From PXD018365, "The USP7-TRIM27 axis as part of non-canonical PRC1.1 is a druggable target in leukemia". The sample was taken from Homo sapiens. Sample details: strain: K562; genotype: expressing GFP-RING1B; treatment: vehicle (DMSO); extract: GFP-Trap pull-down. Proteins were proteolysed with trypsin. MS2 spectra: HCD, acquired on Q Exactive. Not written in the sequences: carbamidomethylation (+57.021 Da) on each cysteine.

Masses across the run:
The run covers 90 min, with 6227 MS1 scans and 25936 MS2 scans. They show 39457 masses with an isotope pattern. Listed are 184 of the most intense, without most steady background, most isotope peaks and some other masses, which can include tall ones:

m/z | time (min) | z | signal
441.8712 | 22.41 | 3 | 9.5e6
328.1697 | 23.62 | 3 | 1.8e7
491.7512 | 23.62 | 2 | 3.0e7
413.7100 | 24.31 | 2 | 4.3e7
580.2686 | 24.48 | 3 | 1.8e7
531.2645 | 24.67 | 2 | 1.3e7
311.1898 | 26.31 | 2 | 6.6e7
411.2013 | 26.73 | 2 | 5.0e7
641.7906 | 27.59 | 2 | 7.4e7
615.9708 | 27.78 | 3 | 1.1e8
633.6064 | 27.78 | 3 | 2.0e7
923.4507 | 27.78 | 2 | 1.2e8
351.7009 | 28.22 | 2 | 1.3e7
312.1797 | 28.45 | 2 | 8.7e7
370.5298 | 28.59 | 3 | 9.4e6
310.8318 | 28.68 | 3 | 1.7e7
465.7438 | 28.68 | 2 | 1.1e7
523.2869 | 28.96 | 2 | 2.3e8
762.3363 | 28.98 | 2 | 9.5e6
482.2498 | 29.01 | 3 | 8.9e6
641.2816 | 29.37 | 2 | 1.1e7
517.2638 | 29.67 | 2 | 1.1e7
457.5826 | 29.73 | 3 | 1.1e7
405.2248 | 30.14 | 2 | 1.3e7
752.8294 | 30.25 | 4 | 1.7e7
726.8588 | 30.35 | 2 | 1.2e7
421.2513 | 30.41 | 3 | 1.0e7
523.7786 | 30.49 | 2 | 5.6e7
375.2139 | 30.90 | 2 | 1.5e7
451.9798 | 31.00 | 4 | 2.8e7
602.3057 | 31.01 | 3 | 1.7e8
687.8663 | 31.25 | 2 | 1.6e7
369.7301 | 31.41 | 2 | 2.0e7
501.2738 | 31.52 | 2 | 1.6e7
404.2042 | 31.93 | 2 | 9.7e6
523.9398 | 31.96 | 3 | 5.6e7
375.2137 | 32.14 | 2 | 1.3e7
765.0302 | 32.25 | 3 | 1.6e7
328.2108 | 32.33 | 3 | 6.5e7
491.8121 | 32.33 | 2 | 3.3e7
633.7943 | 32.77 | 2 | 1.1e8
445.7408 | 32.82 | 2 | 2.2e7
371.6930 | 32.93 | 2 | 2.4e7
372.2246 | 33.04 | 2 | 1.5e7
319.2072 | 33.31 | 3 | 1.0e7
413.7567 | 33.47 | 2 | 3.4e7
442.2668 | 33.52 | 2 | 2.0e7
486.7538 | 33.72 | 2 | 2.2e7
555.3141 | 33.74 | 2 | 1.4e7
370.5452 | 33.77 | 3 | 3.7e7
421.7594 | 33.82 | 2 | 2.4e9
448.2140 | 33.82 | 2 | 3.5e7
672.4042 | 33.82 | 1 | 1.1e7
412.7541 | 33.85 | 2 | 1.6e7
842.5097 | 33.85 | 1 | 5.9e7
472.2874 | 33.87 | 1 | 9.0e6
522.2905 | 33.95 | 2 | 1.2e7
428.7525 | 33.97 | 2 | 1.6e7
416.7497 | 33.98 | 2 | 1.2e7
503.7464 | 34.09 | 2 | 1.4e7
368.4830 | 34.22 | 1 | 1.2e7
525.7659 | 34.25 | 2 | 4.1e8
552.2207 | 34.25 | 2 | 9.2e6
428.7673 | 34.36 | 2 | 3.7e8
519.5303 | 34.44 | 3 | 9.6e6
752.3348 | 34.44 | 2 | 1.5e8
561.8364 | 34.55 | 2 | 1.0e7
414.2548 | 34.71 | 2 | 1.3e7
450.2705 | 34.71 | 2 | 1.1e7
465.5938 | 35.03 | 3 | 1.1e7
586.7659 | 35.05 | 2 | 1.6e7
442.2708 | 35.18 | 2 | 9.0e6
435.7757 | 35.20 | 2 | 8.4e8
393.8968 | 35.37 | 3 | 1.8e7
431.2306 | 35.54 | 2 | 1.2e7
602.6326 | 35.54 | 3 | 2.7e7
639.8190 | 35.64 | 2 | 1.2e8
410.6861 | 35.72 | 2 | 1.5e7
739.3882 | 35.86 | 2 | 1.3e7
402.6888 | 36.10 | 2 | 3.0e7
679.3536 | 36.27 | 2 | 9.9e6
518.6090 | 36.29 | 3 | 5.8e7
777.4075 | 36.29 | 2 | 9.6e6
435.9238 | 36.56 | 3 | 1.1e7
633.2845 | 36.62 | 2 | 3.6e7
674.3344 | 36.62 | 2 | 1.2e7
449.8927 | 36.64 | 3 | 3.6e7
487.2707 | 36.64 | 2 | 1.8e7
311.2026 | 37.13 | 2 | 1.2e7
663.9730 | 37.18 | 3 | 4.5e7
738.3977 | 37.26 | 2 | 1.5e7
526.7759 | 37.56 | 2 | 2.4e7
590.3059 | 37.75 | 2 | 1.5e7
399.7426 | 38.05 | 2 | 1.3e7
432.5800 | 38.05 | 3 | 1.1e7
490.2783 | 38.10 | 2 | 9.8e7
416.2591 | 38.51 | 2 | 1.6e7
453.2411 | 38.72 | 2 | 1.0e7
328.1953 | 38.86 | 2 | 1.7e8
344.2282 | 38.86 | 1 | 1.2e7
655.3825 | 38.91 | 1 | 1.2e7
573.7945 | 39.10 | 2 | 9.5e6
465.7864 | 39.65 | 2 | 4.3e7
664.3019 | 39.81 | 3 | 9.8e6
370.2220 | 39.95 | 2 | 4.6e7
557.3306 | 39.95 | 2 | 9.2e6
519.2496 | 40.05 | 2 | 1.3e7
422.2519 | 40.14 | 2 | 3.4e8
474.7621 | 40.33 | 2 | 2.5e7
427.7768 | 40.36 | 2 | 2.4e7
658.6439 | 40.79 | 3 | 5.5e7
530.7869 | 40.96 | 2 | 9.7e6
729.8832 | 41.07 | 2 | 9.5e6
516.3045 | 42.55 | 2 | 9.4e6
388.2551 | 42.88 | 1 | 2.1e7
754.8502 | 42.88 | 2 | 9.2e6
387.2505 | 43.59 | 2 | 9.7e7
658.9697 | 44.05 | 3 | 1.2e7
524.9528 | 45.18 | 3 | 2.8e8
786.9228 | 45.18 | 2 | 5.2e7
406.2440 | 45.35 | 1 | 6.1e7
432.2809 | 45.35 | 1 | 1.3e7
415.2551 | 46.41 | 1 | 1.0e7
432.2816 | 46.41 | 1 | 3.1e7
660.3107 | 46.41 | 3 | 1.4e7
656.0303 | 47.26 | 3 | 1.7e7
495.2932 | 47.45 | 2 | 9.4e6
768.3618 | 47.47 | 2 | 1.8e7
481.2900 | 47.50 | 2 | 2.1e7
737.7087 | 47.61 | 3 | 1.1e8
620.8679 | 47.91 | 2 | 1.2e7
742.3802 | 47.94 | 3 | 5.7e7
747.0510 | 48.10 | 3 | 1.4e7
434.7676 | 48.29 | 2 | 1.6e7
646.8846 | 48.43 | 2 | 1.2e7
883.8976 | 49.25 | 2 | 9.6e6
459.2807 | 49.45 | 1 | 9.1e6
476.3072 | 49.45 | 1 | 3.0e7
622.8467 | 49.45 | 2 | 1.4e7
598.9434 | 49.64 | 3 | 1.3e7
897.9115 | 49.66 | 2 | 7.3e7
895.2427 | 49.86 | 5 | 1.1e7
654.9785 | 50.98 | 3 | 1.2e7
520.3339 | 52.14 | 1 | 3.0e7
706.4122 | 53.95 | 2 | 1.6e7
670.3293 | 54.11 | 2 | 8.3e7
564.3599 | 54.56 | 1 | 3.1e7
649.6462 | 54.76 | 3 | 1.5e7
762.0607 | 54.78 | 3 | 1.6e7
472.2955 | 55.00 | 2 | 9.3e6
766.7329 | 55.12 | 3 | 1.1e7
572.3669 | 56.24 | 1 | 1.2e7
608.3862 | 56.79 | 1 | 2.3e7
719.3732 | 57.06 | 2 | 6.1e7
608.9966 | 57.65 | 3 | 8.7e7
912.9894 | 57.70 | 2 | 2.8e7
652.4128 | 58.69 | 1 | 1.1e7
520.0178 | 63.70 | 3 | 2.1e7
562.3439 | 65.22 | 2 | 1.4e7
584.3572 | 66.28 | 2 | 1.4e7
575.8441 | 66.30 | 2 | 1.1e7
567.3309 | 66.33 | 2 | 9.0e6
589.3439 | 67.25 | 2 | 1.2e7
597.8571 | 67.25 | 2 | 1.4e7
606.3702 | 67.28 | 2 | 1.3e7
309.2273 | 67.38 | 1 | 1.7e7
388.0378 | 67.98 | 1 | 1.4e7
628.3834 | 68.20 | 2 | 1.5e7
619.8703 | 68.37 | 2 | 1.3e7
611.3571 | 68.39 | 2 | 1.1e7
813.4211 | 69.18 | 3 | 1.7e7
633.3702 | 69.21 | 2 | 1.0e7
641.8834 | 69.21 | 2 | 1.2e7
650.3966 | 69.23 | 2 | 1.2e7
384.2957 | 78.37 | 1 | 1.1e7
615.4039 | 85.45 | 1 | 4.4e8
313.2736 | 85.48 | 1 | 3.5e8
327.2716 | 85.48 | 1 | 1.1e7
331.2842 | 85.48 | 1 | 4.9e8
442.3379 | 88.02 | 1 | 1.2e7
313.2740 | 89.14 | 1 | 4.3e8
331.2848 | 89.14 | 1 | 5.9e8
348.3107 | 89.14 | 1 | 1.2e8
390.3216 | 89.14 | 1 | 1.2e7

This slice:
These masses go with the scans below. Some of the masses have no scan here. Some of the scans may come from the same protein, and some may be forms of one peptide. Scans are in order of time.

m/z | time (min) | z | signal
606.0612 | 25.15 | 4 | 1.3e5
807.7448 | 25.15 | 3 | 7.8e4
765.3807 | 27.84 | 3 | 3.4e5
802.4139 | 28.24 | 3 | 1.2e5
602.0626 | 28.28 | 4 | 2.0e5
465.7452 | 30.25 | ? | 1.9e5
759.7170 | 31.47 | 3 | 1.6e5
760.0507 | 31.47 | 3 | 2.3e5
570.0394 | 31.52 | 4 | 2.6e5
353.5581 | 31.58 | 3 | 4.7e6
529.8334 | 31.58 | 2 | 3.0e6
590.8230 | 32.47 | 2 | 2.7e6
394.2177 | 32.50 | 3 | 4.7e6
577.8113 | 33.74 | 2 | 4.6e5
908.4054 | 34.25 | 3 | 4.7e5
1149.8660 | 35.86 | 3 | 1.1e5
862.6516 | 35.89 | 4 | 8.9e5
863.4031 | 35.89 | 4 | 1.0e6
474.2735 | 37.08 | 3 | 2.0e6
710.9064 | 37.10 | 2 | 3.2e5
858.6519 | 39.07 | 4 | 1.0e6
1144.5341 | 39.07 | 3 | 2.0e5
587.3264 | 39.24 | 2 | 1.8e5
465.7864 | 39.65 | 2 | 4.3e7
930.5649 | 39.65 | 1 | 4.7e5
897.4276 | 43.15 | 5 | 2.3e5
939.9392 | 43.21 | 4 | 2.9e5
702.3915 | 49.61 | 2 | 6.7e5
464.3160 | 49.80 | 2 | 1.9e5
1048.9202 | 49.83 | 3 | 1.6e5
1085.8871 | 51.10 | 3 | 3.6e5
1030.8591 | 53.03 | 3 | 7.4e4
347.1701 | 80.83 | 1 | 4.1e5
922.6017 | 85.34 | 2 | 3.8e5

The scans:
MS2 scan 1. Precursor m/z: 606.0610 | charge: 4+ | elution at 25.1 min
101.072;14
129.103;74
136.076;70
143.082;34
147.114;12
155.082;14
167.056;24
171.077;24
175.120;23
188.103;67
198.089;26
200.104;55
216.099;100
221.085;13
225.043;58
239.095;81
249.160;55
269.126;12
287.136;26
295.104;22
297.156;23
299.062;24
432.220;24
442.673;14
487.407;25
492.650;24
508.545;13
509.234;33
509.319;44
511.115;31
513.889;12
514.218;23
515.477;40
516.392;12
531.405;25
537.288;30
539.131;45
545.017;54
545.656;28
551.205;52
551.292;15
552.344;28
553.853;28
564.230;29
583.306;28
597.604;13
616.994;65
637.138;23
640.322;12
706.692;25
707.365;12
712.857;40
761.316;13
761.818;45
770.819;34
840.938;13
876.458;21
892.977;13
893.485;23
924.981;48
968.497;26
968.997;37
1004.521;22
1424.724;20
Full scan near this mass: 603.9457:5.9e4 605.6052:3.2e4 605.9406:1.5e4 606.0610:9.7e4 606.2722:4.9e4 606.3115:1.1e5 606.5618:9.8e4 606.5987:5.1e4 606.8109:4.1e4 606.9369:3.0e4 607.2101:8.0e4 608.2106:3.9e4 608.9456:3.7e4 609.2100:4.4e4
Ion assignments: 147.114 y1, 509.319 y4, 1424.724 y13, 712.857 y13^2, 840.938 y16^2, 876.458 y17^2, 924.981 y18^2, 616.994 y18^3, 968.497 y19^2, 216.099 b2, 287.136 b3, 129.103 y1-18, 198.089 b2-18, 269.126 b3-18, 188.103 a2, 200.104 int(AGA), 297.156 int(PAGA), 101.072 imm. Q, 968.997 y19^2+i
Plausible peptides: {"NTAQASPAGAKPGIADSVM[Oxidation]EPHKK": "90%"}
From: Polyhomeotic-like protein 2 (PHC2, Q8IXK0)

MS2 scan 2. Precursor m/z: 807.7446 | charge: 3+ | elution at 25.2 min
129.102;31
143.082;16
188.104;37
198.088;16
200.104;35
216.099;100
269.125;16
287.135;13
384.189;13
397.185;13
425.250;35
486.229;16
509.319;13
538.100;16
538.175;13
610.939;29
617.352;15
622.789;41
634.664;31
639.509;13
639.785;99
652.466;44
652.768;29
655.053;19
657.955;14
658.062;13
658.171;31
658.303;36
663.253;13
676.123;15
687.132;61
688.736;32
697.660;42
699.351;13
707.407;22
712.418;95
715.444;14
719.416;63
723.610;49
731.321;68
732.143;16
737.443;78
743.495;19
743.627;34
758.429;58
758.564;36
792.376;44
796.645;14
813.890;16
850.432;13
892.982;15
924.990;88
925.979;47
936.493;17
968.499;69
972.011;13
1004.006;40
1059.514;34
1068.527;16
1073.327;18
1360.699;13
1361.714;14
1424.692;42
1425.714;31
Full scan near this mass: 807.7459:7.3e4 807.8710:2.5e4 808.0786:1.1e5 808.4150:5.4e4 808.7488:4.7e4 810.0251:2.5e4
Same neutral mass as scan 1, at another charge and at about the same time. The peaks in common include that scan's b2, b3, y4, y18^2 and y19^2.
Ion assignments: 509.319 y4, 1424.692 y13, 924.990 y18^2, 968.499 y19^2, 1004.006 y20^2, 216.099 b2, 287.135 b3, 486.229 b5, 129.102 y1-18, 384.189 y6-18^2, 1068.527 y9-18, 892.982 y18-64^2, 198.088 b2-18, 269.125 b3-18, 397.185 b4-18, 188.104 a2, 200.104 int(AGA), 425.250 int(PAGAK)
Plausible peptides: {"NTAQASPAGAKPGIADSVM[Oxidation]EPHKK": "90%"}
From: Polyhomeotic-like protein 2 (PHC2, Q8IXK0)

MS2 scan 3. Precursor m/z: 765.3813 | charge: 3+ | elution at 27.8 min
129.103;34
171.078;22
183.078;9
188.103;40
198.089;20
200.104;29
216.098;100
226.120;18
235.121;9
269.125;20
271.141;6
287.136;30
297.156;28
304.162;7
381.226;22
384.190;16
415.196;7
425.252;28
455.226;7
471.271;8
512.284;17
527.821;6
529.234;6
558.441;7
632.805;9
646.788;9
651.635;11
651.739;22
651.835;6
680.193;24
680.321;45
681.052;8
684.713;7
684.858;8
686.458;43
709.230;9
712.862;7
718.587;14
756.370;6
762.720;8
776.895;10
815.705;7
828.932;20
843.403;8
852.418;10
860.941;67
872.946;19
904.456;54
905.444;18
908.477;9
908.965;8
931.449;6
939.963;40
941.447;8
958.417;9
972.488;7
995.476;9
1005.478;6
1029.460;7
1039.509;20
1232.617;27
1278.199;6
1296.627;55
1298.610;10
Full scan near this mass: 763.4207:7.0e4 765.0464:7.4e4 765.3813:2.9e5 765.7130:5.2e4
Ion assignments: 381.226 y3, 756.370 y6, 843.403 y7, 958.417 y8, 1029.460 y9, 1296.627 y12, 712.862 y13^2, 776.895 y15^2, 860.941 y17^2, 904.456 y18^2, 939.963 y19^2, 1039.509 y21^2, 216.098 b2, 287.136 b3, 415.196 b4, 1005.478 b21^2, 129.103 y1-18, 852.418 y17-17^2, 931.449 y19-17^2, 995.476 y20-17^2, 198.089 b2-18, 269.125 b3-18, 188.103 a2, 200.104 int(AQ), 226.120 int(PAG), 235.121 int(PH), 271.141 int(AQA), 297.156 int(PAGA), 384.190 int(QASP), 425.252 int(PAGAK)
Plausible peptides: {"NTAQASPAGAKPGIADSVM[Oxidation]EPHK selected as M+1": "99%"}
From: Polyhomeotic-like protein 2 (PHC2, Q8IXK0)

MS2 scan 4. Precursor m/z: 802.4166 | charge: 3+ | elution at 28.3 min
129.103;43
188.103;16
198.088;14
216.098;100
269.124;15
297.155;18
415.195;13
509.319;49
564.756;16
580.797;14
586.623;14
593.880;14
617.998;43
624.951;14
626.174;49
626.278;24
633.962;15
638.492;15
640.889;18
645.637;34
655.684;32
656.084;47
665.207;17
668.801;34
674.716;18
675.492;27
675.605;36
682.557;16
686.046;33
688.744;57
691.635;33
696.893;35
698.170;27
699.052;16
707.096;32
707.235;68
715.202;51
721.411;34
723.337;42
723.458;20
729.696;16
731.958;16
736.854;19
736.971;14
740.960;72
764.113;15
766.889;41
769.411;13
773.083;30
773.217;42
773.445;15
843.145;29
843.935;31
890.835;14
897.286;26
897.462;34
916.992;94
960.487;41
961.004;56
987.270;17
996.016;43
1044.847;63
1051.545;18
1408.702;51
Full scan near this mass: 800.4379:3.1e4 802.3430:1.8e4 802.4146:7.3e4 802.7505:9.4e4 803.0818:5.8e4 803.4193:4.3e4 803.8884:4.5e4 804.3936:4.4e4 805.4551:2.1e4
Relative to scan 2, the neutral mass is about 15.98 Da lighter. The peaks in common include that scan's b2 and y4. Shifted by that mass, divided by the ion's charge: scan 2's y13 to 1408.702, y18^2 to 916.992, y19^2 to 960.487, y20^2 to 996.016.
Ion assignments: 509.319 y4, 769.411 y6, 1408.702 y13, 916.992 y18^2, 960.487 y19^2, 996.016 y20^2, 216.098 b2, 415.195 b4, 129.103 y1-18, 1051.545 y21-17^2, 198.088 b2-18, 269.124 b3-18, 723.337 b8-18, 188.103 a2, 297.155 int(PAGA)
Plausible peptides: {"NTAQASPAGAKPGIADSVMEPHKK": "90%"}
From: Polyhomeotic-like protein 2 (PHC2, Q8IXK0)

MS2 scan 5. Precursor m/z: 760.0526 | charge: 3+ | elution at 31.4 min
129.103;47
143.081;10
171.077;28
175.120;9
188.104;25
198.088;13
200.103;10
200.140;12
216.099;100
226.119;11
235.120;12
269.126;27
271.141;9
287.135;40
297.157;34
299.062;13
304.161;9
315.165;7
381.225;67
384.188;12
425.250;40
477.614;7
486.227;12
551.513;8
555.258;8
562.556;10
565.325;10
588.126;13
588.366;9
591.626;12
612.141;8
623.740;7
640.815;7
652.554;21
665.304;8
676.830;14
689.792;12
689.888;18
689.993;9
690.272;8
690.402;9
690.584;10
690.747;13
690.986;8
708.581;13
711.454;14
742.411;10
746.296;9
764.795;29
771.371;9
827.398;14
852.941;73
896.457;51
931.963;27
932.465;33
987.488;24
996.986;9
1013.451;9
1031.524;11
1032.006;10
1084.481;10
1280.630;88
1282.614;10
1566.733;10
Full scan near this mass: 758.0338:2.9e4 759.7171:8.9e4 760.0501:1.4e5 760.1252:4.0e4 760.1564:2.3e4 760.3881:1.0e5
Ion assignments: 381.225 y3, 827.398 y7, 1280.630 y12, 640.815 y12^2, 852.941 y17^2, 896.457 y18^2, 931.963 y19^2, 1031.524 y21^2, 216.099 b2, 287.135 b3, 486.227 b5, 129.103 y1-18, 987.488 y20-17^2, 198.088 b2-18, 269.126 b3-18, 555.258 b6-18, 188.104 a2, 200.103 int(AQ), 200.140 int(AK), 226.119 int(PAG), 235.120 int(PH), 271.141 int(AQA), 297.157 int(PAGA), 384.188 int(QASP), 425.250 int(PAGAK), 932.465 y19^2+i
Plausible peptides: {"NTAQASPAGAKPGIADSVMEPHK selected as M+1": "90%"}
From: Polyhomeotic-like protein 2 (PHC2, Q8IXK0)

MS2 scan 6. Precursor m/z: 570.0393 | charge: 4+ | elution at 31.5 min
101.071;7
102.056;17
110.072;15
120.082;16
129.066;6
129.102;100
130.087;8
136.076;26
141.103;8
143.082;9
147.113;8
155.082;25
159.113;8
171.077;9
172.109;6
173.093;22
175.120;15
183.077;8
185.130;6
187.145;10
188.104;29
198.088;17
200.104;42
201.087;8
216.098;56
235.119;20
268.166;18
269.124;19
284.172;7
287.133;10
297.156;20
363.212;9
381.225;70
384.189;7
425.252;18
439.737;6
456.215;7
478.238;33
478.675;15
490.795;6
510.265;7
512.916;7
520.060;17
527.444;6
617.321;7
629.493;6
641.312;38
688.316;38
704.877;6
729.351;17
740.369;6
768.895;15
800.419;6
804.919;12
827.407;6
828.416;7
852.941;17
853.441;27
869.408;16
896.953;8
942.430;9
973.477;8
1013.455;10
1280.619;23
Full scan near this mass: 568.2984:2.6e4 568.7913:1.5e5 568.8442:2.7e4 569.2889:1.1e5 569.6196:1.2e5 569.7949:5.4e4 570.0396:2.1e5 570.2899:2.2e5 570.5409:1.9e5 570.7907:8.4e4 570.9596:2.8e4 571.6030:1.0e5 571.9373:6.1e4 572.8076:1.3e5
Compared with scan 4, this peptide measures about 128.10 Da lighter. Shared peaks include that scan's b2. Moved by the same mass, divided by the ion's charge: scan 4's y4 to 381.225 (y3 here), y6 to 641.312 (y5 here), y13 to 1280.619 (y12 here), y18^2 to 852.941 (y17^2 here).
Ion assignments: 147.113 y1, 284.172 y2, 381.225 y3, 510.265 y4, 641.312 y5, 740.369 y6, 827.407 y7, 942.430 y8, 1013.455 y9, 1280.619 y12, 704.877 y13^2, 768.895 y15^2, 852.941 y17^2, 216.098 b2, 287.133 b3, 869.408 b10, 129.102 y1-18, 130.087 y1-17, 363.212 y3-18, 198.088 b2-18, 269.124 b3-18, 188.104 a2, 200.104 int(AGA), 268.166 int(PGI), 297.156 int(PAGA), 384.189 int(QASP), 425.252 int(PAGAK), 101.071 imm. Q, 102.056 imm. E, 110.072 imm. H, 853.441 y17^2+i
Plausible peptides: {"NTAQASPAGAKPGIADSVMEPHK": "99%"}
From: Polyhomeotic-like protein 2 (PHC2, Q8IXK0)

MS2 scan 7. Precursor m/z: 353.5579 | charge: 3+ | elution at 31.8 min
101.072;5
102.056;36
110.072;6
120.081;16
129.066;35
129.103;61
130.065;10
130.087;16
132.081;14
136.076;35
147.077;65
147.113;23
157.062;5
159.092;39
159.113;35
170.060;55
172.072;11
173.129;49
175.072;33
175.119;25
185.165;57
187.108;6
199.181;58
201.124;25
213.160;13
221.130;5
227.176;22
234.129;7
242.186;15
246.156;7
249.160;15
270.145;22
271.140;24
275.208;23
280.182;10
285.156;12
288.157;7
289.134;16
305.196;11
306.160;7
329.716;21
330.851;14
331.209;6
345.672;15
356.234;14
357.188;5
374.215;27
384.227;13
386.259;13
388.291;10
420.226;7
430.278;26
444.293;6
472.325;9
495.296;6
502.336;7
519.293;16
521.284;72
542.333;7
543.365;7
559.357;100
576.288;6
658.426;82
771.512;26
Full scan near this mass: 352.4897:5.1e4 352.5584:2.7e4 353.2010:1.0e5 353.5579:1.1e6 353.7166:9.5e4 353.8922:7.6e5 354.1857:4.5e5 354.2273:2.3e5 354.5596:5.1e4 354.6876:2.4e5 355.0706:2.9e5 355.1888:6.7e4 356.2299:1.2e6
Ion assignments: 147.113 y1, 275.208 y2, 388.291 y3, 502.336 y4, 559.357 y5, 280.182 y5^2, 658.426 y6, 329.716 y6^2, 771.512 y7, 386.259 y7^2, 175.072 b2, 288.157 b3, 129.103 y1-18, 130.087 y1-17, 542.333 y5-17, 157.062 b2-18, 270.145 b3-18, 147.077 a2, 271.140 int(VGN), 285.156 int(GNL), 384.227 int(LVGN)
Plausible peptides: {"SSLLVGNLKK": "99%"}
From: Polyhomeotic-like protein 2 (PHC2, Q8IXK0)

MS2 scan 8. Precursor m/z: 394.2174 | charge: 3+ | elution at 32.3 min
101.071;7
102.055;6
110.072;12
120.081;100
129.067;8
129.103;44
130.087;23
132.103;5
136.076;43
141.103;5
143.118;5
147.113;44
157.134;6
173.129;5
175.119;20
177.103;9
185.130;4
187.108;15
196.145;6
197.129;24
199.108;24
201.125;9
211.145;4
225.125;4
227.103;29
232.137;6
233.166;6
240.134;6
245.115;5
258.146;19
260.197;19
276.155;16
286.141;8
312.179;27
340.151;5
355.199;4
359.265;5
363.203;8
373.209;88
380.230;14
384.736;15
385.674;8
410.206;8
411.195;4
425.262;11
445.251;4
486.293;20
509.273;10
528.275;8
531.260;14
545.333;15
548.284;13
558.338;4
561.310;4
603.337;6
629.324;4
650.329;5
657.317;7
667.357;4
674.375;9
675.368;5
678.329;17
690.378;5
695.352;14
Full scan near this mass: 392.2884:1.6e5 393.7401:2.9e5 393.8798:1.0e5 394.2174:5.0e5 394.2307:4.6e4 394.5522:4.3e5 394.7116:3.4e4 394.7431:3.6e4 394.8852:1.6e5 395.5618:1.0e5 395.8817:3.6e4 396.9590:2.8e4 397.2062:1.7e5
Ion assignments: 147.113 y1, 276.155 y2, 373.209 y3, 187.108 y3^2, 486.293 y4, 690.378 y6, 363.203 b3, 548.284 b5, 695.352 b6, 129.103 y1-18, 130.087 y1-17, 258.146 y2-18, 355.199 y3-18, 531.260 b5-17, 678.329 b6-17, 667.357 a6, 199.108 int(PE-28), 211.145 int(LP), 227.103 int(PE), 101.071 imm. Q, 102.055 imm. E, 120.081 imm. F, 136.076 imm. Y
Plausible peptides: {"KYAQGFLPEK": "99%"}
From: Polyhomeotic-like protein 2 (PHC2, Q8IXK0)

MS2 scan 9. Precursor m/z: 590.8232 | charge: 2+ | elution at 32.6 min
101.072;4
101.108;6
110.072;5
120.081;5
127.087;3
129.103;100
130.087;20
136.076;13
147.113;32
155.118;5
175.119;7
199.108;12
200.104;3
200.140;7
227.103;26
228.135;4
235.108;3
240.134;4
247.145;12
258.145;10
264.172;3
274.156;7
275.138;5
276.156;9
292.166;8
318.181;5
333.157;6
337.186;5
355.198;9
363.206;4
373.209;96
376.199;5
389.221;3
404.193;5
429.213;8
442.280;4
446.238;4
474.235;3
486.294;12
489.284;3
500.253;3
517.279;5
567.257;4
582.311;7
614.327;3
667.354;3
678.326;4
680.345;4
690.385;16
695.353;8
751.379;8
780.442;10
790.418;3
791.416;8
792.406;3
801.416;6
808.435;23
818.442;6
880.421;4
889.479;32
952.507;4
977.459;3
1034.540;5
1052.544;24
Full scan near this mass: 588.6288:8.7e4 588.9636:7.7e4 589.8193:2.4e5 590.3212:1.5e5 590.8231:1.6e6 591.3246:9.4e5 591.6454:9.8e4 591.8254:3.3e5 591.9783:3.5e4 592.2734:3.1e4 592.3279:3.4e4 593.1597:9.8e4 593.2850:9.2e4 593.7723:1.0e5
The same neutral mass as scan 8, in a different charge state and at about the same time. Recurring here: that scan's b3, b6, y1, y2, y3, y4 and y6.
Ion assignments: 147.113 y1, 276.156 y2, 373.209 y3, 486.294 y4, 690.385 y6, 818.442 y7, 889.479 y8, 1052.544 y9, 292.166 b2, 363.206 b3, 695.353 b6, 808.435 b7, 1034.540 b9, 129.103 y1-18, 130.087 y1-17, 258.145 y2-18, 355.198 y3-18, 337.186 y6-17^2, 801.416 y7-17, 274.156 b2-18, 275.138 b2-17, 474.235 b4-17, 678.326 b6-17, 791.416 b7-17, 101.108 a1, 264.172 a2, 667.354 a6, 780.442 a7, 582.311 parent-17^2, 199.108 int(PE-28), 200.104 int(AQ), 227.103 int(PE), 235.108 int(YA), 318.181 int(GFL), 333.157 int(QGF), 404.193 int(AQGF), 446.238 int(QGFL), 101.072 imm. Q, 120.081 imm. F, 136.076 imm. Y
Plausible peptides: {"KYAQGFLPEK": "99%"}
From: Polyhomeotic-like protein 2 (PHC2, Q8IXK0)

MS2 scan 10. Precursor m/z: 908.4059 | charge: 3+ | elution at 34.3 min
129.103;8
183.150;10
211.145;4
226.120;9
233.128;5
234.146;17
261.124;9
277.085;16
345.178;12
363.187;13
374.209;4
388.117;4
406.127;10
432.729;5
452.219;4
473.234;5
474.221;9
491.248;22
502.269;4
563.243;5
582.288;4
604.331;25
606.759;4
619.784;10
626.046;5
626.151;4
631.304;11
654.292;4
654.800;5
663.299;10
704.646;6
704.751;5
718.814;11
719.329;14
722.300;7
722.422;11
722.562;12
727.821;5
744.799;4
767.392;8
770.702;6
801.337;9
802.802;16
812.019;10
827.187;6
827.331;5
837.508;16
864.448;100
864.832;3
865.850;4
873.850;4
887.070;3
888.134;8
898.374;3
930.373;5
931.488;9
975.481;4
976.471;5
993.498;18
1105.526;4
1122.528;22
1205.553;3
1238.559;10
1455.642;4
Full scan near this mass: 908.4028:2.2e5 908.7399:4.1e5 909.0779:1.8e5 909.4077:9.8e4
Ion assignments: 234.146 y2, 363.187 y3, 491.248 y4, 604.331 y5, 767.392 y6, 864.448 y7, 432.729 y7^2, 993.498 y8, 1122.528 y9, 211.145 b2, 582.288 b5, 1238.559 b11, 619.784 b11^2, 663.299 b12^2, 727.821 b13^2, 801.337 b14^2, 865.850 b15^2, 930.373 b16^2, 129.103 y1-18, 345.178 y3-18, 473.234 y4-18, 474.221 y4-17, 975.481 y8-18, 976.471 y8-17, 452.219 b8-18^2, 1105.526 b10-18, 654.292 b12-18^2, 654.800 b12-17^2, 718.814 b13-18^2, 183.150 a2, 887.070 parent-64^3, 226.120 int(PQ), 233.128 int(PY-28), 261.124 int(PY), 277.085 int(EM[Oxidation]), 374.209 int(PYL), 388.117 int(EM[Oxidation]E-18), 406.127 int(EM[Oxidation]E), 502.269 int(PYLQ), 631.304 int(PYLQE)
Plausible peptides: {"LPQQDHTTTTDSEM[Oxidation]EEPYLQESK": "99%"}
From: Polyhomeotic-like protein 2 (PHC2, Q8IXK0)

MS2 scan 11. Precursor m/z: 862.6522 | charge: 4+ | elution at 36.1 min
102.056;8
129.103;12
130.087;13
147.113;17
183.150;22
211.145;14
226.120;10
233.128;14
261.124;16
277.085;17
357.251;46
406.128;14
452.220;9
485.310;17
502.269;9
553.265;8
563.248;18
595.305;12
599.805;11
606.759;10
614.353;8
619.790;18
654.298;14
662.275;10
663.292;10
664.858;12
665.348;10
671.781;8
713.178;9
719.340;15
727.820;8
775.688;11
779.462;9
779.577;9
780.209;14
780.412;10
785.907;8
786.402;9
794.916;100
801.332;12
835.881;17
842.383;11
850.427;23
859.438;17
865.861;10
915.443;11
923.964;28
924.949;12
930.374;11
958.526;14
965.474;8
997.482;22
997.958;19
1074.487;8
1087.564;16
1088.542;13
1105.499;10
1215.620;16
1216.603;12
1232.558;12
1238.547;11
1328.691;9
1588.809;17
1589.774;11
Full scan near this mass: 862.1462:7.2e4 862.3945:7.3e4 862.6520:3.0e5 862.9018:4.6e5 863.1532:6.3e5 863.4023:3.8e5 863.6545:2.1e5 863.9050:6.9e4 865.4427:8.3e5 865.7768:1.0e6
Relative to scan 10, this peptide measures about 724.38 Da heavier. Recurring here: scan 10's b2, b11, b11^2, b12^2, b13^2, b14^2, b15^2 and b16^2. Shifted by that mass: that scan's y2 to 958.526 (y9 here), y3 to 1087.564 (y10 here), y4 to 1215.620 (y11 here), y5 to 1328.691 (y12 here), y7 to 1588.809 (y14 here).
Ion assignments: 147.113 y1, 357.251 y3, 485.310 y5, 614.353 y6, 958.526 y9, 1087.564 y10, 1215.620 y11, 1328.691 y12, 664.858 y12^2, 1588.809 y14, 794.916 y14^2, 859.438 y15^2, 923.964 y16^2, 997.482 y17^2, 1105.499 y19^2, 775.688 y20^3, 211.145 b2, 719.340 b6, 1238.547 b11, 619.790 b11^2, 663.292 b12^2, 727.820 b13^2, 801.332 b14^2, 865.861 b15^2, 930.374 b16^2, 129.103 y1-18, 130.087 y1-17, 599.805 y11-17^2, 785.907 y14-18^2, 786.402 y14-17^2, 850.427 y15-18^2, 915.443 y16-17^2, 965.474 y17-64^2, 452.220 b8-18^2, 553.265 b10-18^2, 654.298 b12-18^2, 183.150 a2, 226.120 int(PQ), 233.128 int(PY-28), 261.124 int(PY), 277.085 int(EM[Oxidation]), 406.128 int(EM[Oxidation]E), 502.269 int(PYLQ), 102.056 imm. E
Plausible peptides: {"LPQQDHTTTTDSEM[Oxidation]EEPYLQESKEEGAPLK": "99%"}
From: Polyhomeotic-like protein 2 (PHC2, Q8IXK0)

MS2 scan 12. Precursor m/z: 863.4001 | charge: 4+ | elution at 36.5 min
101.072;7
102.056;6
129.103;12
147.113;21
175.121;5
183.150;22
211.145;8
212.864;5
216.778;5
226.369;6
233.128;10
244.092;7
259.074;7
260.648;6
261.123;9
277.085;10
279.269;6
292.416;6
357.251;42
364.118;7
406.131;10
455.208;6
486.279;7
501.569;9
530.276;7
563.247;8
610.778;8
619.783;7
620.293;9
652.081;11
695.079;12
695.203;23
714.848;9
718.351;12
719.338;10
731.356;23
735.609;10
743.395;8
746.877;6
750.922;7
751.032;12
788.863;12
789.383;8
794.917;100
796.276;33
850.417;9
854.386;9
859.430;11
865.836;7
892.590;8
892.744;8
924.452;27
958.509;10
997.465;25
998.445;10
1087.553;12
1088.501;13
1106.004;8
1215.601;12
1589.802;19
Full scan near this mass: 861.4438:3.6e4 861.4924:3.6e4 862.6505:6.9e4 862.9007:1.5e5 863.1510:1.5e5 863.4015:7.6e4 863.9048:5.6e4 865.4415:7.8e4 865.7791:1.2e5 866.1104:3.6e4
Ion assignments: 147.113 y1, 357.251 y3, 743.395 y7, 958.509 y9, 1087.553 y10, 1215.601 y11, 794.917 y14^2, 530.276 y14^3, 859.430 y15^2, 997.465 y17^2, 211.145 b2, 719.338 b6, 619.783 b11^2, 129.103 y1-18, 850.417 y15-18^2, 610.778 b11-18^2, 183.150 a2, 233.128 int(PY-28), 244.092 int(QD), 259.074 int(EM[Oxidation]-18), 261.123 int(PY), 277.085 int(EM[Oxidation]), 364.118 int(SEM[Oxidation]), 101.072 imm. Q, 102.056 imm. E
Plausible peptides: {"LPQQDHTTTTDSEM[Oxidation]EEPYLQESKEEGAPLK selected as M+3": "85%"}
From: Polyhomeotic-like protein 2 (PHC2, Q8IXK0)

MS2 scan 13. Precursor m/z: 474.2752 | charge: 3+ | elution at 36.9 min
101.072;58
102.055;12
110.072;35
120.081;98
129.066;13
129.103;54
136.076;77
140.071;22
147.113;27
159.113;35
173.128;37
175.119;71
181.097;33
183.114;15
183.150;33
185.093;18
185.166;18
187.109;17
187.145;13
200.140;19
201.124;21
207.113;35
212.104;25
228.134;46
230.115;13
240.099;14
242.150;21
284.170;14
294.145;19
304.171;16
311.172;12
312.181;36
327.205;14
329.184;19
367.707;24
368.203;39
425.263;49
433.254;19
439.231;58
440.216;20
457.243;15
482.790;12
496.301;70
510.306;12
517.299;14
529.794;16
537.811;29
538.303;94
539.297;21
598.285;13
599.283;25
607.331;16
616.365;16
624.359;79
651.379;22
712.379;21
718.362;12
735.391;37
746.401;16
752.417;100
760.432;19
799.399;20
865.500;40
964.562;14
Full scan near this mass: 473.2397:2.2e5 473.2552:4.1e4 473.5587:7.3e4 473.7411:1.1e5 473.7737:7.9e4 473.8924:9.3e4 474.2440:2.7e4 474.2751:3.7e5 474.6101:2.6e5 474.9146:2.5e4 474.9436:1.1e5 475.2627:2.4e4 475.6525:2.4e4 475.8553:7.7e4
Ion assignments: 175.119 y1, 312.181 y2, 425.263 y3, 496.301 y4, 624.359 y5, 752.417 y6, 865.500 y7, 433.254 y7^2, 964.562 y8, 482.790 y8^2, 230.115 b2, 329.184 b3, 457.243 b4, 607.331 y5-17, 304.171 y5-17^2, 735.391 y6-17, 368.203 y6-17^2, 212.104 b2-18, 311.172 b3-18, 439.231 b4-18, 440.216 b4-17, 538.303 b5-18, 651.379 b6-18, 101.072 a1, 173.128 int(TV-28), 183.114 int(TV-18), 200.140 int(VQ-28), 201.124 int(TV), 228.134 int(VQ), 242.150 int(IQ), 327.205 int(VQV), 110.072 imm. H
Plausible peptides: {"QTVQVIQQALHR": "99%"}
From: Polyhomeotic-like protein 2 (PHC2, Q8IXK0)

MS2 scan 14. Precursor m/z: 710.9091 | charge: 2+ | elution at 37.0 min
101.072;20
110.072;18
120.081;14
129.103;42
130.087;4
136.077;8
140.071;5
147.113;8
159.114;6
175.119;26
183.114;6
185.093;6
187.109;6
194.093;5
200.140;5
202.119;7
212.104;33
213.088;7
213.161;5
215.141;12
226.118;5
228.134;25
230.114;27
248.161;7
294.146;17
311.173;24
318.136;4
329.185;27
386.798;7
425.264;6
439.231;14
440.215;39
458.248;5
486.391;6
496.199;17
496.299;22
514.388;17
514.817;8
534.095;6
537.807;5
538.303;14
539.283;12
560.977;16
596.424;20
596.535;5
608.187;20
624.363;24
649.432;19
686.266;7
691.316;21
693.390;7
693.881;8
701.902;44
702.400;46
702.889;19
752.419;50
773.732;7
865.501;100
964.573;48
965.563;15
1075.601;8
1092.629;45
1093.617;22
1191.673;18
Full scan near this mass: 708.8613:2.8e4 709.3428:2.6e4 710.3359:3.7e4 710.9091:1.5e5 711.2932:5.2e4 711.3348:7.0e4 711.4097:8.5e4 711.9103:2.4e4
The same neutral mass as scan 13, at another charge and at about the same time. The peaks in common include scan 13's b3, y1, y3, y4, y5, y6, y7 and y8.
Ion assignments: 175.119 y1, 425.264 y3, 496.299 y4, 624.363 y5, 752.419 y6, 865.501 y7, 964.573 y8, 1092.629 y9, 230.114 b2, 329.185 b3, 1075.601 y9-17, 212.104 b2-18, 213.088 b2-17, 311.173 b3-18, 439.231 b4-18, 440.215 b4-17, 538.303 b5-18, 539.283 b5-17, 101.072 a1, 202.119 a2, 701.902 parent-18^2, 702.400 parent-17^2, 200.140 int(VQ-28), 213.161 int(VI), 228.134 int(VQ), 110.072 imm. H
Plausible peptides: {"QTVQVIQQALHR": "99%"}
From: Polyhomeotic-like protein 2 (PHC2, Q8IXK0)

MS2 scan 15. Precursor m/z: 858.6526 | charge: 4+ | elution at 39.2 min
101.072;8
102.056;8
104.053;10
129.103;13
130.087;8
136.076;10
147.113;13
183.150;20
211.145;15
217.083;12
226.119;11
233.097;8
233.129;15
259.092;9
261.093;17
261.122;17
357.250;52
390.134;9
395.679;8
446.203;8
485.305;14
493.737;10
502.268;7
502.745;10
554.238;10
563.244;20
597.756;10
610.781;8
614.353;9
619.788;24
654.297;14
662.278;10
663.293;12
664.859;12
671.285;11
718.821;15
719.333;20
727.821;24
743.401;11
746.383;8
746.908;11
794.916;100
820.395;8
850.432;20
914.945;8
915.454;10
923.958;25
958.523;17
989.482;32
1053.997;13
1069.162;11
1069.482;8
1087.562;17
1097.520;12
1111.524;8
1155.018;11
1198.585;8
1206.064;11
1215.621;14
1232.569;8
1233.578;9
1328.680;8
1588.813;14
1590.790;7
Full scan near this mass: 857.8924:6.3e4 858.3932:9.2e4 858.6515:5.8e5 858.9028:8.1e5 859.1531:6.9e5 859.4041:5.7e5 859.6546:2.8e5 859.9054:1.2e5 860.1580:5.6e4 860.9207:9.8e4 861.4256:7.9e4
Relative to scan 11, this peptide measures about 16.00 Da lighter. Recurring here: scan 11's y9, y10, y11, y12, y12^2, y14, y14^2 and y16^2. Shifted by that mass, divided by the ion's charge: that scan's y17^2 to 989.482, y19^2 to 1097.520.
Ion assignments: 147.113 y1, 357.250 y3, 485.305 y5, 614.353 y6, 743.401 y7, 958.523 y9, 1087.562 y10, 1215.621 y11, 1328.680 y12, 664.859 y12^2, 746.383 y13^2, 1588.813 y14, 794.916 y14^2, 923.958 y16^2, 989.482 y17^2, 1053.997 y18^2, 1097.520 y19^2, 1155.018 y20^2, 211.145 b2, 719.333 b6, 820.395 b7, 619.788 b11^2, 663.293 b12^2, 727.821 b13^2, 129.103 y1-18, 130.087 y1-17, 1198.585 y11-17, 850.432 y15-18^2, 914.945 y16-18^2, 915.454 y16-17^2, 502.745 b9-18^2, 610.781 b11-18^2, 654.297 b12-18^2, 718.821 b13-18^2, 183.150 a2, 217.083 int(TD), 226.119 int(PQ), 233.129 int(PY-28), 259.092 int(EE), 261.122 int(PY), 390.134 int(EME), 502.268 int(PYLQ), 101.072 imm. Q, 102.056 imm. E, 104.053 imm. M, 136.076 imm. Y
Plausible peptides: {"LPQQDHTTTTDSEMEEPYLQESKEEGAPLK": "99%"}
From: Polyhomeotic-like protein 2 (PHC2, Q8IXK0)

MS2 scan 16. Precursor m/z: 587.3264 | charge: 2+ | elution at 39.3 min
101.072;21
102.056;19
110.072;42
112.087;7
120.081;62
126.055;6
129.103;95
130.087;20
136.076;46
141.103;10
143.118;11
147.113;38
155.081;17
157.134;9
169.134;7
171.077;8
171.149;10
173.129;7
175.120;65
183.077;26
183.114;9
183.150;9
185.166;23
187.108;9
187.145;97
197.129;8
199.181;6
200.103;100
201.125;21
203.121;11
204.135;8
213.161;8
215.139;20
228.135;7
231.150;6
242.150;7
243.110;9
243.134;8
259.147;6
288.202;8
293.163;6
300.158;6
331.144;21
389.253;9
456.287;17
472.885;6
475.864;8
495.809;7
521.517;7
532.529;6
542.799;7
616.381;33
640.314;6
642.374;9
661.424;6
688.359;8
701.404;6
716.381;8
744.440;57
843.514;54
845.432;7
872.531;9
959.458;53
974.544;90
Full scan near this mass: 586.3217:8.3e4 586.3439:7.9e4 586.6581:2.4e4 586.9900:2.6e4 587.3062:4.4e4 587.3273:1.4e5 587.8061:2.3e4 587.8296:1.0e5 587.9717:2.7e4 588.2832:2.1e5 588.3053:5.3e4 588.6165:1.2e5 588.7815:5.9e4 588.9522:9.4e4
Ion assignments: 175.120 y1, 288.202 y2, 389.253 y3, 616.381 y5, 744.440 y6, 843.514 y7, 974.544 y8, 200.103 b2, 331.144 b3, 542.799 y9-18^2, 183.077 b2-17, 101.072 imm. Q, 112.087 imm. R-17
Plausible peptides: {"AQMVQNLTLR": "99%"}
From: a variant or close relative of Polyhomeotic-like protein 2 (PHC2, Q8IXK0)

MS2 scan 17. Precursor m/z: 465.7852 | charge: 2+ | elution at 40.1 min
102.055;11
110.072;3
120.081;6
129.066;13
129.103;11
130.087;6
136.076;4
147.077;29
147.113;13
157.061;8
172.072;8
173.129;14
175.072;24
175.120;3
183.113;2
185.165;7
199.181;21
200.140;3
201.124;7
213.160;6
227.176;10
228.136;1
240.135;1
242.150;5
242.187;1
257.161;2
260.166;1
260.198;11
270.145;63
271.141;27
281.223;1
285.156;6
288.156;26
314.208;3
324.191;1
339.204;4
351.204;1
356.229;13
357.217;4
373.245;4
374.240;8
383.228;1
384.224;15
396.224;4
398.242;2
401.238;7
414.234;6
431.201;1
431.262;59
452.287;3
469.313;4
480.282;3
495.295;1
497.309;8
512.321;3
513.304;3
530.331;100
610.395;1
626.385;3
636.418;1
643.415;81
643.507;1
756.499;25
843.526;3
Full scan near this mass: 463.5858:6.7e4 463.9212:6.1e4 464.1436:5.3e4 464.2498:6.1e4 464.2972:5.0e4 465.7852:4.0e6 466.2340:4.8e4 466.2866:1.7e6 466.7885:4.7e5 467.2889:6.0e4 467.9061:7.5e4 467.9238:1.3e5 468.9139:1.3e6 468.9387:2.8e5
Compared with scan 7, the neutral mass is about 128.10 Da lighter. Shared peaks include that scan's b2, b3 and y1. Moved by the same mass: scan 7's y3 to 260.198 (y2 here), y4 to 374.240 (y3 here), y5 to 431.262 (y4 here), y6 to 530.331 (y5 here), y7 to 643.415 (y6 here).
Ion assignments: 147.113 y1, 260.198 y2, 374.240 y3, 431.262 y4, 530.331 y5, 643.415 y6, 756.499 y7, 843.526 y8, 175.072 b2, 288.156 b3, 401.238 b4, 129.103 y1-18, 130.087 y1-17, 242.187 y2-18, 356.229 y3-18, 357.217 y3-17, 414.234 y4-17, 513.304 y5-17, 626.385 y6-17, 157.061 b2-18, 270.145 b3-18, 383.228 b4-18, 147.077 a2, 373.245 a4, 172.072 int(GN), 173.129 int(SL-28), 183.113 int(SL-18), 185.165 int(LV-28), 199.181 int(LL-28), 200.140 int(NL-28), 201.124 int(SL), 213.160 int(LV), 227.176 int(LL), 228.136 int(NL), 271.141 int(VGN), 285.156 int(GNL), 314.208 int(SLL), 384.224 int(LVGN)
Plausible peptides: {"SSLLVGNLK": "99%"}
From: Polyhomeotic-like protein 2 (PHC2, Q8IXK0)

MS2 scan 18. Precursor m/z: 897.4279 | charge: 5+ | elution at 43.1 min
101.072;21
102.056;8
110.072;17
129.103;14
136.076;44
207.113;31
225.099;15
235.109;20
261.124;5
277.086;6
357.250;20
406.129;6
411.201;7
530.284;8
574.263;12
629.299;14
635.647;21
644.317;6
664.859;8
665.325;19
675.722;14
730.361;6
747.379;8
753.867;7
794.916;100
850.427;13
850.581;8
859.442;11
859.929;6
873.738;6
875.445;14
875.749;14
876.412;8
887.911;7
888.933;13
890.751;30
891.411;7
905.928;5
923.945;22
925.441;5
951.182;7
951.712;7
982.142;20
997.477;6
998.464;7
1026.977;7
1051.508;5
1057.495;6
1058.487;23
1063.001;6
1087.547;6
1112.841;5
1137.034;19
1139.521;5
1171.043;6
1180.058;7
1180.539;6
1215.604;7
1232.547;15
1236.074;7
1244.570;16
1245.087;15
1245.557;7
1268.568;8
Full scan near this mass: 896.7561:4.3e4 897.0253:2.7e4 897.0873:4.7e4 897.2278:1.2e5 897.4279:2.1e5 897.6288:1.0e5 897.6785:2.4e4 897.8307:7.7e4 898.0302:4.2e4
Ion assignments: 357.250 y3, 1087.547 y10, 1215.604 y11, 664.859 y12^2, 794.916 y14^2, 530.284 y14^3, 859.442 y15^2, 923.945 y16^2, 997.477 y17^2, 665.325 y17^3, 235.109 b2, 1180.058 b21^2, 1244.570 b22^2, 129.103 y1-18, 850.427 y15-18^2, 1171.043 b21-18^2, 1236.074 b22-17^2, 207.113 a2, 261.124 int(PY), 277.086 int(EM[Oxidation]), 406.129 int(EM[Oxidation]E), 101.072 imm. Q, 102.056 imm. E, 110.072 imm. H, 136.076 imm. Y
Plausible peptides: {"YAQGFLPEKLPQQDHTTTTDSEM[Oxidation]EEPYLQESKEEGAPLK selected as M+2": "70%", "YAQ[Deamidated]GFLPEKLPQQDHTTTTDSEM[Oxidation]EEPYLQESKEEGAPLK selected as M+1": "5%", "YAQGFLPEKLPQ[Deamidated]QDHTTTTDSEM[Oxidation]EEPYLQESKEEGAPLK selected as M+1": "5%", "YAQGFLPEKLPQQ[Deamidated]DHTTTTDSEM[Oxidation]EEPYLQESKEEGAPLK selected as M+1": "5%"}
A deamidated peptide is hard to tell from a heavier isotope of the unmodified one.
From: Polyhomeotic-like protein 2 (PHC2, Q8IXK0)

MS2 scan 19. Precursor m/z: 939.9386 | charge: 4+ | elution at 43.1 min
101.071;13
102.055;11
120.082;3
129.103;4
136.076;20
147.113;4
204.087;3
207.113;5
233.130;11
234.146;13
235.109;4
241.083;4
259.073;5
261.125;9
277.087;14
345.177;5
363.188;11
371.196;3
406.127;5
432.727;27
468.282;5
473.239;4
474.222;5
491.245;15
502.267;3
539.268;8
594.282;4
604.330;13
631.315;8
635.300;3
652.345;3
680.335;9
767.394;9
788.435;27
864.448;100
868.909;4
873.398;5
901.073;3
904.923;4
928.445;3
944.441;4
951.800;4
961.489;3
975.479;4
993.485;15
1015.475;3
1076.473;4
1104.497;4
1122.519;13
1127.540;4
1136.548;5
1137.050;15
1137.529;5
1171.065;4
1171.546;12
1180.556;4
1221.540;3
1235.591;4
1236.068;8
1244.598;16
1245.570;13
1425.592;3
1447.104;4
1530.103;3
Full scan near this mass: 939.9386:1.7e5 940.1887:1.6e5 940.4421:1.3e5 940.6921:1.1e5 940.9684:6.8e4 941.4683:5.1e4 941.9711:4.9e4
Against scan 10, this peptide measures about 1033.53 Da heavier. The peaks in common include that scan's y3, y4, y5, y6, y7, y7^2, y8 and y9. Shifted by that mass, divided by the ion's charge: that scan's b11^2 to 1136.548 (b20^2 here), b13^2 to 1244.598 (b22^2 here).
Ion assignments: 147.113 y1, 234.146 y2, 363.188 y3, 491.245 y4, 604.330 y5, 767.394 y6, 864.448 y7, 432.727 y7^2, 993.485 y8, 1122.519 y9, 235.109 b2, 680.335 b6, 1136.548 b20^2, 1244.598 b22^2, 129.103 y1-18, 345.177 y3-18, 473.239 y4-18, 474.222 y4-17, 975.479 y8-18, 1127.540 b20-18^2, 1171.065 b21-18^2, 1171.546 b21-17^2, 1235.591 b22-18^2, 1236.068 b22-17^2, 207.113 a2, 652.345 a6, 233.130 int(PY-28), 259.073 int(EM[Oxidation]-18), 261.125 int(PY), 277.087 int(EM[Oxidation]), 406.127 int(EM[Oxidation]E), 468.282 int(LPEK), 502.267 int(PYLQ), 101.071 imm. Q, 102.055 imm. E, 120.082 imm. F, 136.076 imm. Y
Plausible peptides: {"YAQGFLPEKLPQQDHTTTTDSEM[Oxidation]EEPYLQESK": "90%"}
From: Polyhomeotic-like protein 2 (PHC2, Q8IXK0)

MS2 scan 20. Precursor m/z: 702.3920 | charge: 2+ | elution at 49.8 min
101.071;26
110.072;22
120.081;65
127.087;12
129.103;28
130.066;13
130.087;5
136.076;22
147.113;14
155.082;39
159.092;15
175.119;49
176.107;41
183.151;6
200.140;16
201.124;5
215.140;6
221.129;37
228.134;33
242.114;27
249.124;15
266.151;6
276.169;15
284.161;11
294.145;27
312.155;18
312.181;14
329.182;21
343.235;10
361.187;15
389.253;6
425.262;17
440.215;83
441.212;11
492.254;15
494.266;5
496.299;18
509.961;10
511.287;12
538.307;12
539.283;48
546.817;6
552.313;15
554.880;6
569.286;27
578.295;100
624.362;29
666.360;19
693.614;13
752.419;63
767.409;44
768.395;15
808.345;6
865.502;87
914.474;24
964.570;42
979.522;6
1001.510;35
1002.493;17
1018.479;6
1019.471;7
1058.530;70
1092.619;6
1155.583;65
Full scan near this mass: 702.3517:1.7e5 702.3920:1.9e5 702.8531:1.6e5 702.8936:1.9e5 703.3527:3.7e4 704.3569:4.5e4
Compared with scan 14, the neutral mass is about 17.03 Da lighter. The peaks in common include scan 14's y1, y3, y4, y5, y6, y7 and y8. Moved by the same mass: scan 14's b3 to 312.155.
Ion assignments: 175.119 y1, 312.181 y2, 425.262 y3, 496.299 y4, 624.362 y5, 752.419 y6, 865.502 y7, 964.570 y8, 546.817 y9^2, 312.155 b3, 440.215 b4, 539.283 b5, 979.522 b9, 538.307 y9-17^2, 294.145 b3-18, 284.161 a3, 511.287 a5, 329.182 int(TVQ), 101.071 imm. Q, 110.072 imm. H
Plausible peptides: {"[Gln->pyro-Glu]-QTVQVIQQALHR": "99%"}
From: Polyhomeotic-like protein 2 (PHC2, Q8IXK0)

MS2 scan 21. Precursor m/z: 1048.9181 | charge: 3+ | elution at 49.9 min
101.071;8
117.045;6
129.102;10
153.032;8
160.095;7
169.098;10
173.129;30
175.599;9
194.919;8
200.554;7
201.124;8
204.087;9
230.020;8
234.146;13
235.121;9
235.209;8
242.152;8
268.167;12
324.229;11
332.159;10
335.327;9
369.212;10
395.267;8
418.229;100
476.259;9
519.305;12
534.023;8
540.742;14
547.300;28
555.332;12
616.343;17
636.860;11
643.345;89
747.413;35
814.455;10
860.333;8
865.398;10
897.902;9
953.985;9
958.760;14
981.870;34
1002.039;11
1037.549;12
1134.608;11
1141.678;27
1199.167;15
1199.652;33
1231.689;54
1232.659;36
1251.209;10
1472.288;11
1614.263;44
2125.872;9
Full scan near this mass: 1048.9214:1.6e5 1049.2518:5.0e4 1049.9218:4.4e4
Ion assignments: 234.146 y2, 418.229 y4, 643.345 y6, 1134.608 y10, 1231.689 y11, 616.343 y11^2, 1002.039 y18^2, 1037.549 y19^2, 1199.167 y22^2, 1472.288 y28^2, 201.124 b2, 369.212 b4, 747.413 b8, 1141.678 b12, 1251.209 b24^2, 129.102 y1-18, 173.129 a2, 169.098 int(PA), 235.121 int(HP), 268.167 int(VPA), 324.229 int(PLI), 332.159 int(PAY), 395.267 int(PLIA), 476.259 int(LQPH), 547.300 int(PAVAAH), 101.071 imm. Q
Plausible peptides: {"TVPAVAAHPLIAPAYAQLQPHQLLPQPSSK selected as M+1": "90%"}
From: Polyhomeotic-like protein 2 (PHC2, Q8IXK0)

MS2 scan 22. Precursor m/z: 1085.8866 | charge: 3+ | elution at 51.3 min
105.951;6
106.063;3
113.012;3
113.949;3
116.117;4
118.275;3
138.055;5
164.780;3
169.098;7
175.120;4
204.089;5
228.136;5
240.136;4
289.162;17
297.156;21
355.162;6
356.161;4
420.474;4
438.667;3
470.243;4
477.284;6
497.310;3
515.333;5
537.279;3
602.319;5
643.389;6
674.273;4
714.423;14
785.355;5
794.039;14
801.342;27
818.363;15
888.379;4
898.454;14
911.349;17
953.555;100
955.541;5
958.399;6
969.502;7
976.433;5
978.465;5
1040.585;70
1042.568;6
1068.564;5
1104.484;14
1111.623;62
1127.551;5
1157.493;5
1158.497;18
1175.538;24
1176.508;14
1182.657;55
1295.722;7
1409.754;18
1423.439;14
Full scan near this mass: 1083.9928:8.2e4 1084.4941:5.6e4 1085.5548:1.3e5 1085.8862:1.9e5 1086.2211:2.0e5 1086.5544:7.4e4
Ion assignments: 175.120 y1, 289.162 y2, 515.333 y4, 643.389 y5, 714.423 y6, 953.555 y9, 477.284 y9^2, 1040.585 y10, 1111.623 y11, 1182.657 y12, 818.363 b9, 976.433 b11, 1104.484 b12, 1175.538 b13, 356.161 b4-18, 801.342 b9-17, 888.379 b10-17, 1158.497 b13-17, 169.098 int(AP), 228.136 int(IN), 240.136 int(APA), 297.156 int(QAP)
Plausible peptides: {"QGSTSGSNVSAQAPAQSSSINLAASPAAAQLLNR selected as M+1": "85%"}
From: Polyhomeotic-like protein 2 (PHC2, Q8IXK0)

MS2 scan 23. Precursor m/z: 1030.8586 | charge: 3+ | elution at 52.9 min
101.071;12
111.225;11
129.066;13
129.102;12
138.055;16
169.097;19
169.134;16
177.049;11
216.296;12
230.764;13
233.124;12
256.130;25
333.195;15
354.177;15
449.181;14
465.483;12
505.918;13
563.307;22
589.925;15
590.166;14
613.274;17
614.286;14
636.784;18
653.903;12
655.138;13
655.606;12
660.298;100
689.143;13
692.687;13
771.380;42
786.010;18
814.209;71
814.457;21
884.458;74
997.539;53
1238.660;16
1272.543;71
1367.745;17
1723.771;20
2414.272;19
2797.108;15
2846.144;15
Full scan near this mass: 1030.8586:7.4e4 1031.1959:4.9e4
Ion assignments: 333.195 y2, 660.298 y5, 1272.543 y10, 636.784 y10^2, 771.380 b7, 884.458 b8, 997.539 b9, 563.307 b10^2, 129.102 y1-18, 169.097 int(PA), 256.130 int(PAS), 354.177 int(PQQ), 613.274 int(PQQCV), 101.071 imm. Q
Plausible peptides: {"FQHTSAVILQLQPASPVPQQCVPDDWK selected as M+1": "80%", "FQHTSAVILQLQ[Deamidated]PASPVPQQCVPDDWK": "10%"}
A deamidated peptide is hard to tell from a heavier isotope of the unmodified one.
From: a variant or close relative of Polyhomeotic-like protein 2 (PHC2, Q8IXK0)

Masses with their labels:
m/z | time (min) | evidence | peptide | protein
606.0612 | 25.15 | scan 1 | NTAQASPAGAKPGIADSVM[Oxidation]EPHKK | PHC2
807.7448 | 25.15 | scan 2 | NTAQASPAGAKPGIADSVM[Oxidation]EPHKK | PHC2
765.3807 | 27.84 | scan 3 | NTAQASPAGAKPGIADSVM[Oxidation]EPHK selected as M+1 | PHC2
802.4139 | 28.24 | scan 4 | NTAQASPAGAKPGIADSVMEPHKK | PHC2
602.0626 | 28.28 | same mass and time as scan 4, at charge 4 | NTAQASPAGAKPGIADSVMEPHKK | PHC2
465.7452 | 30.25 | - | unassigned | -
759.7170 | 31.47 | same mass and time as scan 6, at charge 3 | NTAQASPAGAKPGIADSVMEPHK | PHC2
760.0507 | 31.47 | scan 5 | NTAQASPAGAKPGIADSVMEPHK selected as M+1 | PHC2
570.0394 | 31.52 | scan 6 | NTAQASPAGAKPGIADSVMEPHK | PHC2
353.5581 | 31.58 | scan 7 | SSLLVGNLKK | PHC2
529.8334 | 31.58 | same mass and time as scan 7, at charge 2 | SSLLVGNLKK | PHC2
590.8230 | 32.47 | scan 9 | KYAQGFLPEK | PHC2
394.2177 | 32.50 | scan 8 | KYAQGFLPEK | PHC2
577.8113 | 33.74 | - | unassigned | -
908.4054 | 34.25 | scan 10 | LPQQDHTTTTDSEM[Oxidation]EEPYLQESK | PHC2
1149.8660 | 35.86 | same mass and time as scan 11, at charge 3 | LPQQDHTTTTDSEM[Oxidation]EEPYLQESKEEGAPLK | PHC2
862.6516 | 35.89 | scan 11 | LPQQDHTTTTDSEM[Oxidation]EEPYLQESKEEGAPLK | PHC2
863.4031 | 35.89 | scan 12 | LPQQDHTTTTDSEM[Oxidation]EEPYLQESKEEGAPLK selected as M+3 | PHC2
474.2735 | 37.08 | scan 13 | QTVQVIQQALHR | PHC2
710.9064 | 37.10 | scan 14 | QTVQVIQQALHR | PHC2
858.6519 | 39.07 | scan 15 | LPQQDHTTTTDSEMEEPYLQESKEEGAPLK | PHC2
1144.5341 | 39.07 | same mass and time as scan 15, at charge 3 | LPQQDHTTTTDSEMEEPYLQESKEEGAPLK | PHC2
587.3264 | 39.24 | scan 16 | AQMVQNLTLR | a variant or close relative of PHC2
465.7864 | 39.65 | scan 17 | SSLLVGNLK | PHC2
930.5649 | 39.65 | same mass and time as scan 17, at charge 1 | SSLLVGNLK | PHC2
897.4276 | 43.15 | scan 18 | YAQGFLPEKLPQQDHTTTTDSEM[Oxidation]EEPYLQESKEEGAPLK selected as M+2 (uncertain) | PHC2
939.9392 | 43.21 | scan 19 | YAQGFLPEKLPQQDHTTTTDSEM[Oxidation]EEPYLQESK | PHC2
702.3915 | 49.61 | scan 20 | [Gln->pyro-Glu]-QTVQVIQQALHR | PHC2
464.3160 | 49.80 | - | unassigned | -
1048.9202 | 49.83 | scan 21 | TVPAVAAHPLIAPAYAQLQPHQLLPQPSSK selected as M+1 | PHC2
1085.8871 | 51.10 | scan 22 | QGSTSGSNVSAQAPAQSSSINLAASPAAAQLLNR selected as M+1 | PHC2
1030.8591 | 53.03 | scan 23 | FQHTSAVILQLQPASPVPQQCVPDDWK selected as M+1 (uncertain) | a variant or close relative of PHC2
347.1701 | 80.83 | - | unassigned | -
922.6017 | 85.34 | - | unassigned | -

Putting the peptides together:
- Scans 1, 2, 3, 4, 5, 6, 7, 8, 9, 10, 11, 12, 13, 14, 15, 16, 17, 18, 19, 20, 21, 22 and 23: 14 peptides of Polyhomeotic-like protein 2 (PHC2, Q8IXK0) or of its close relatives.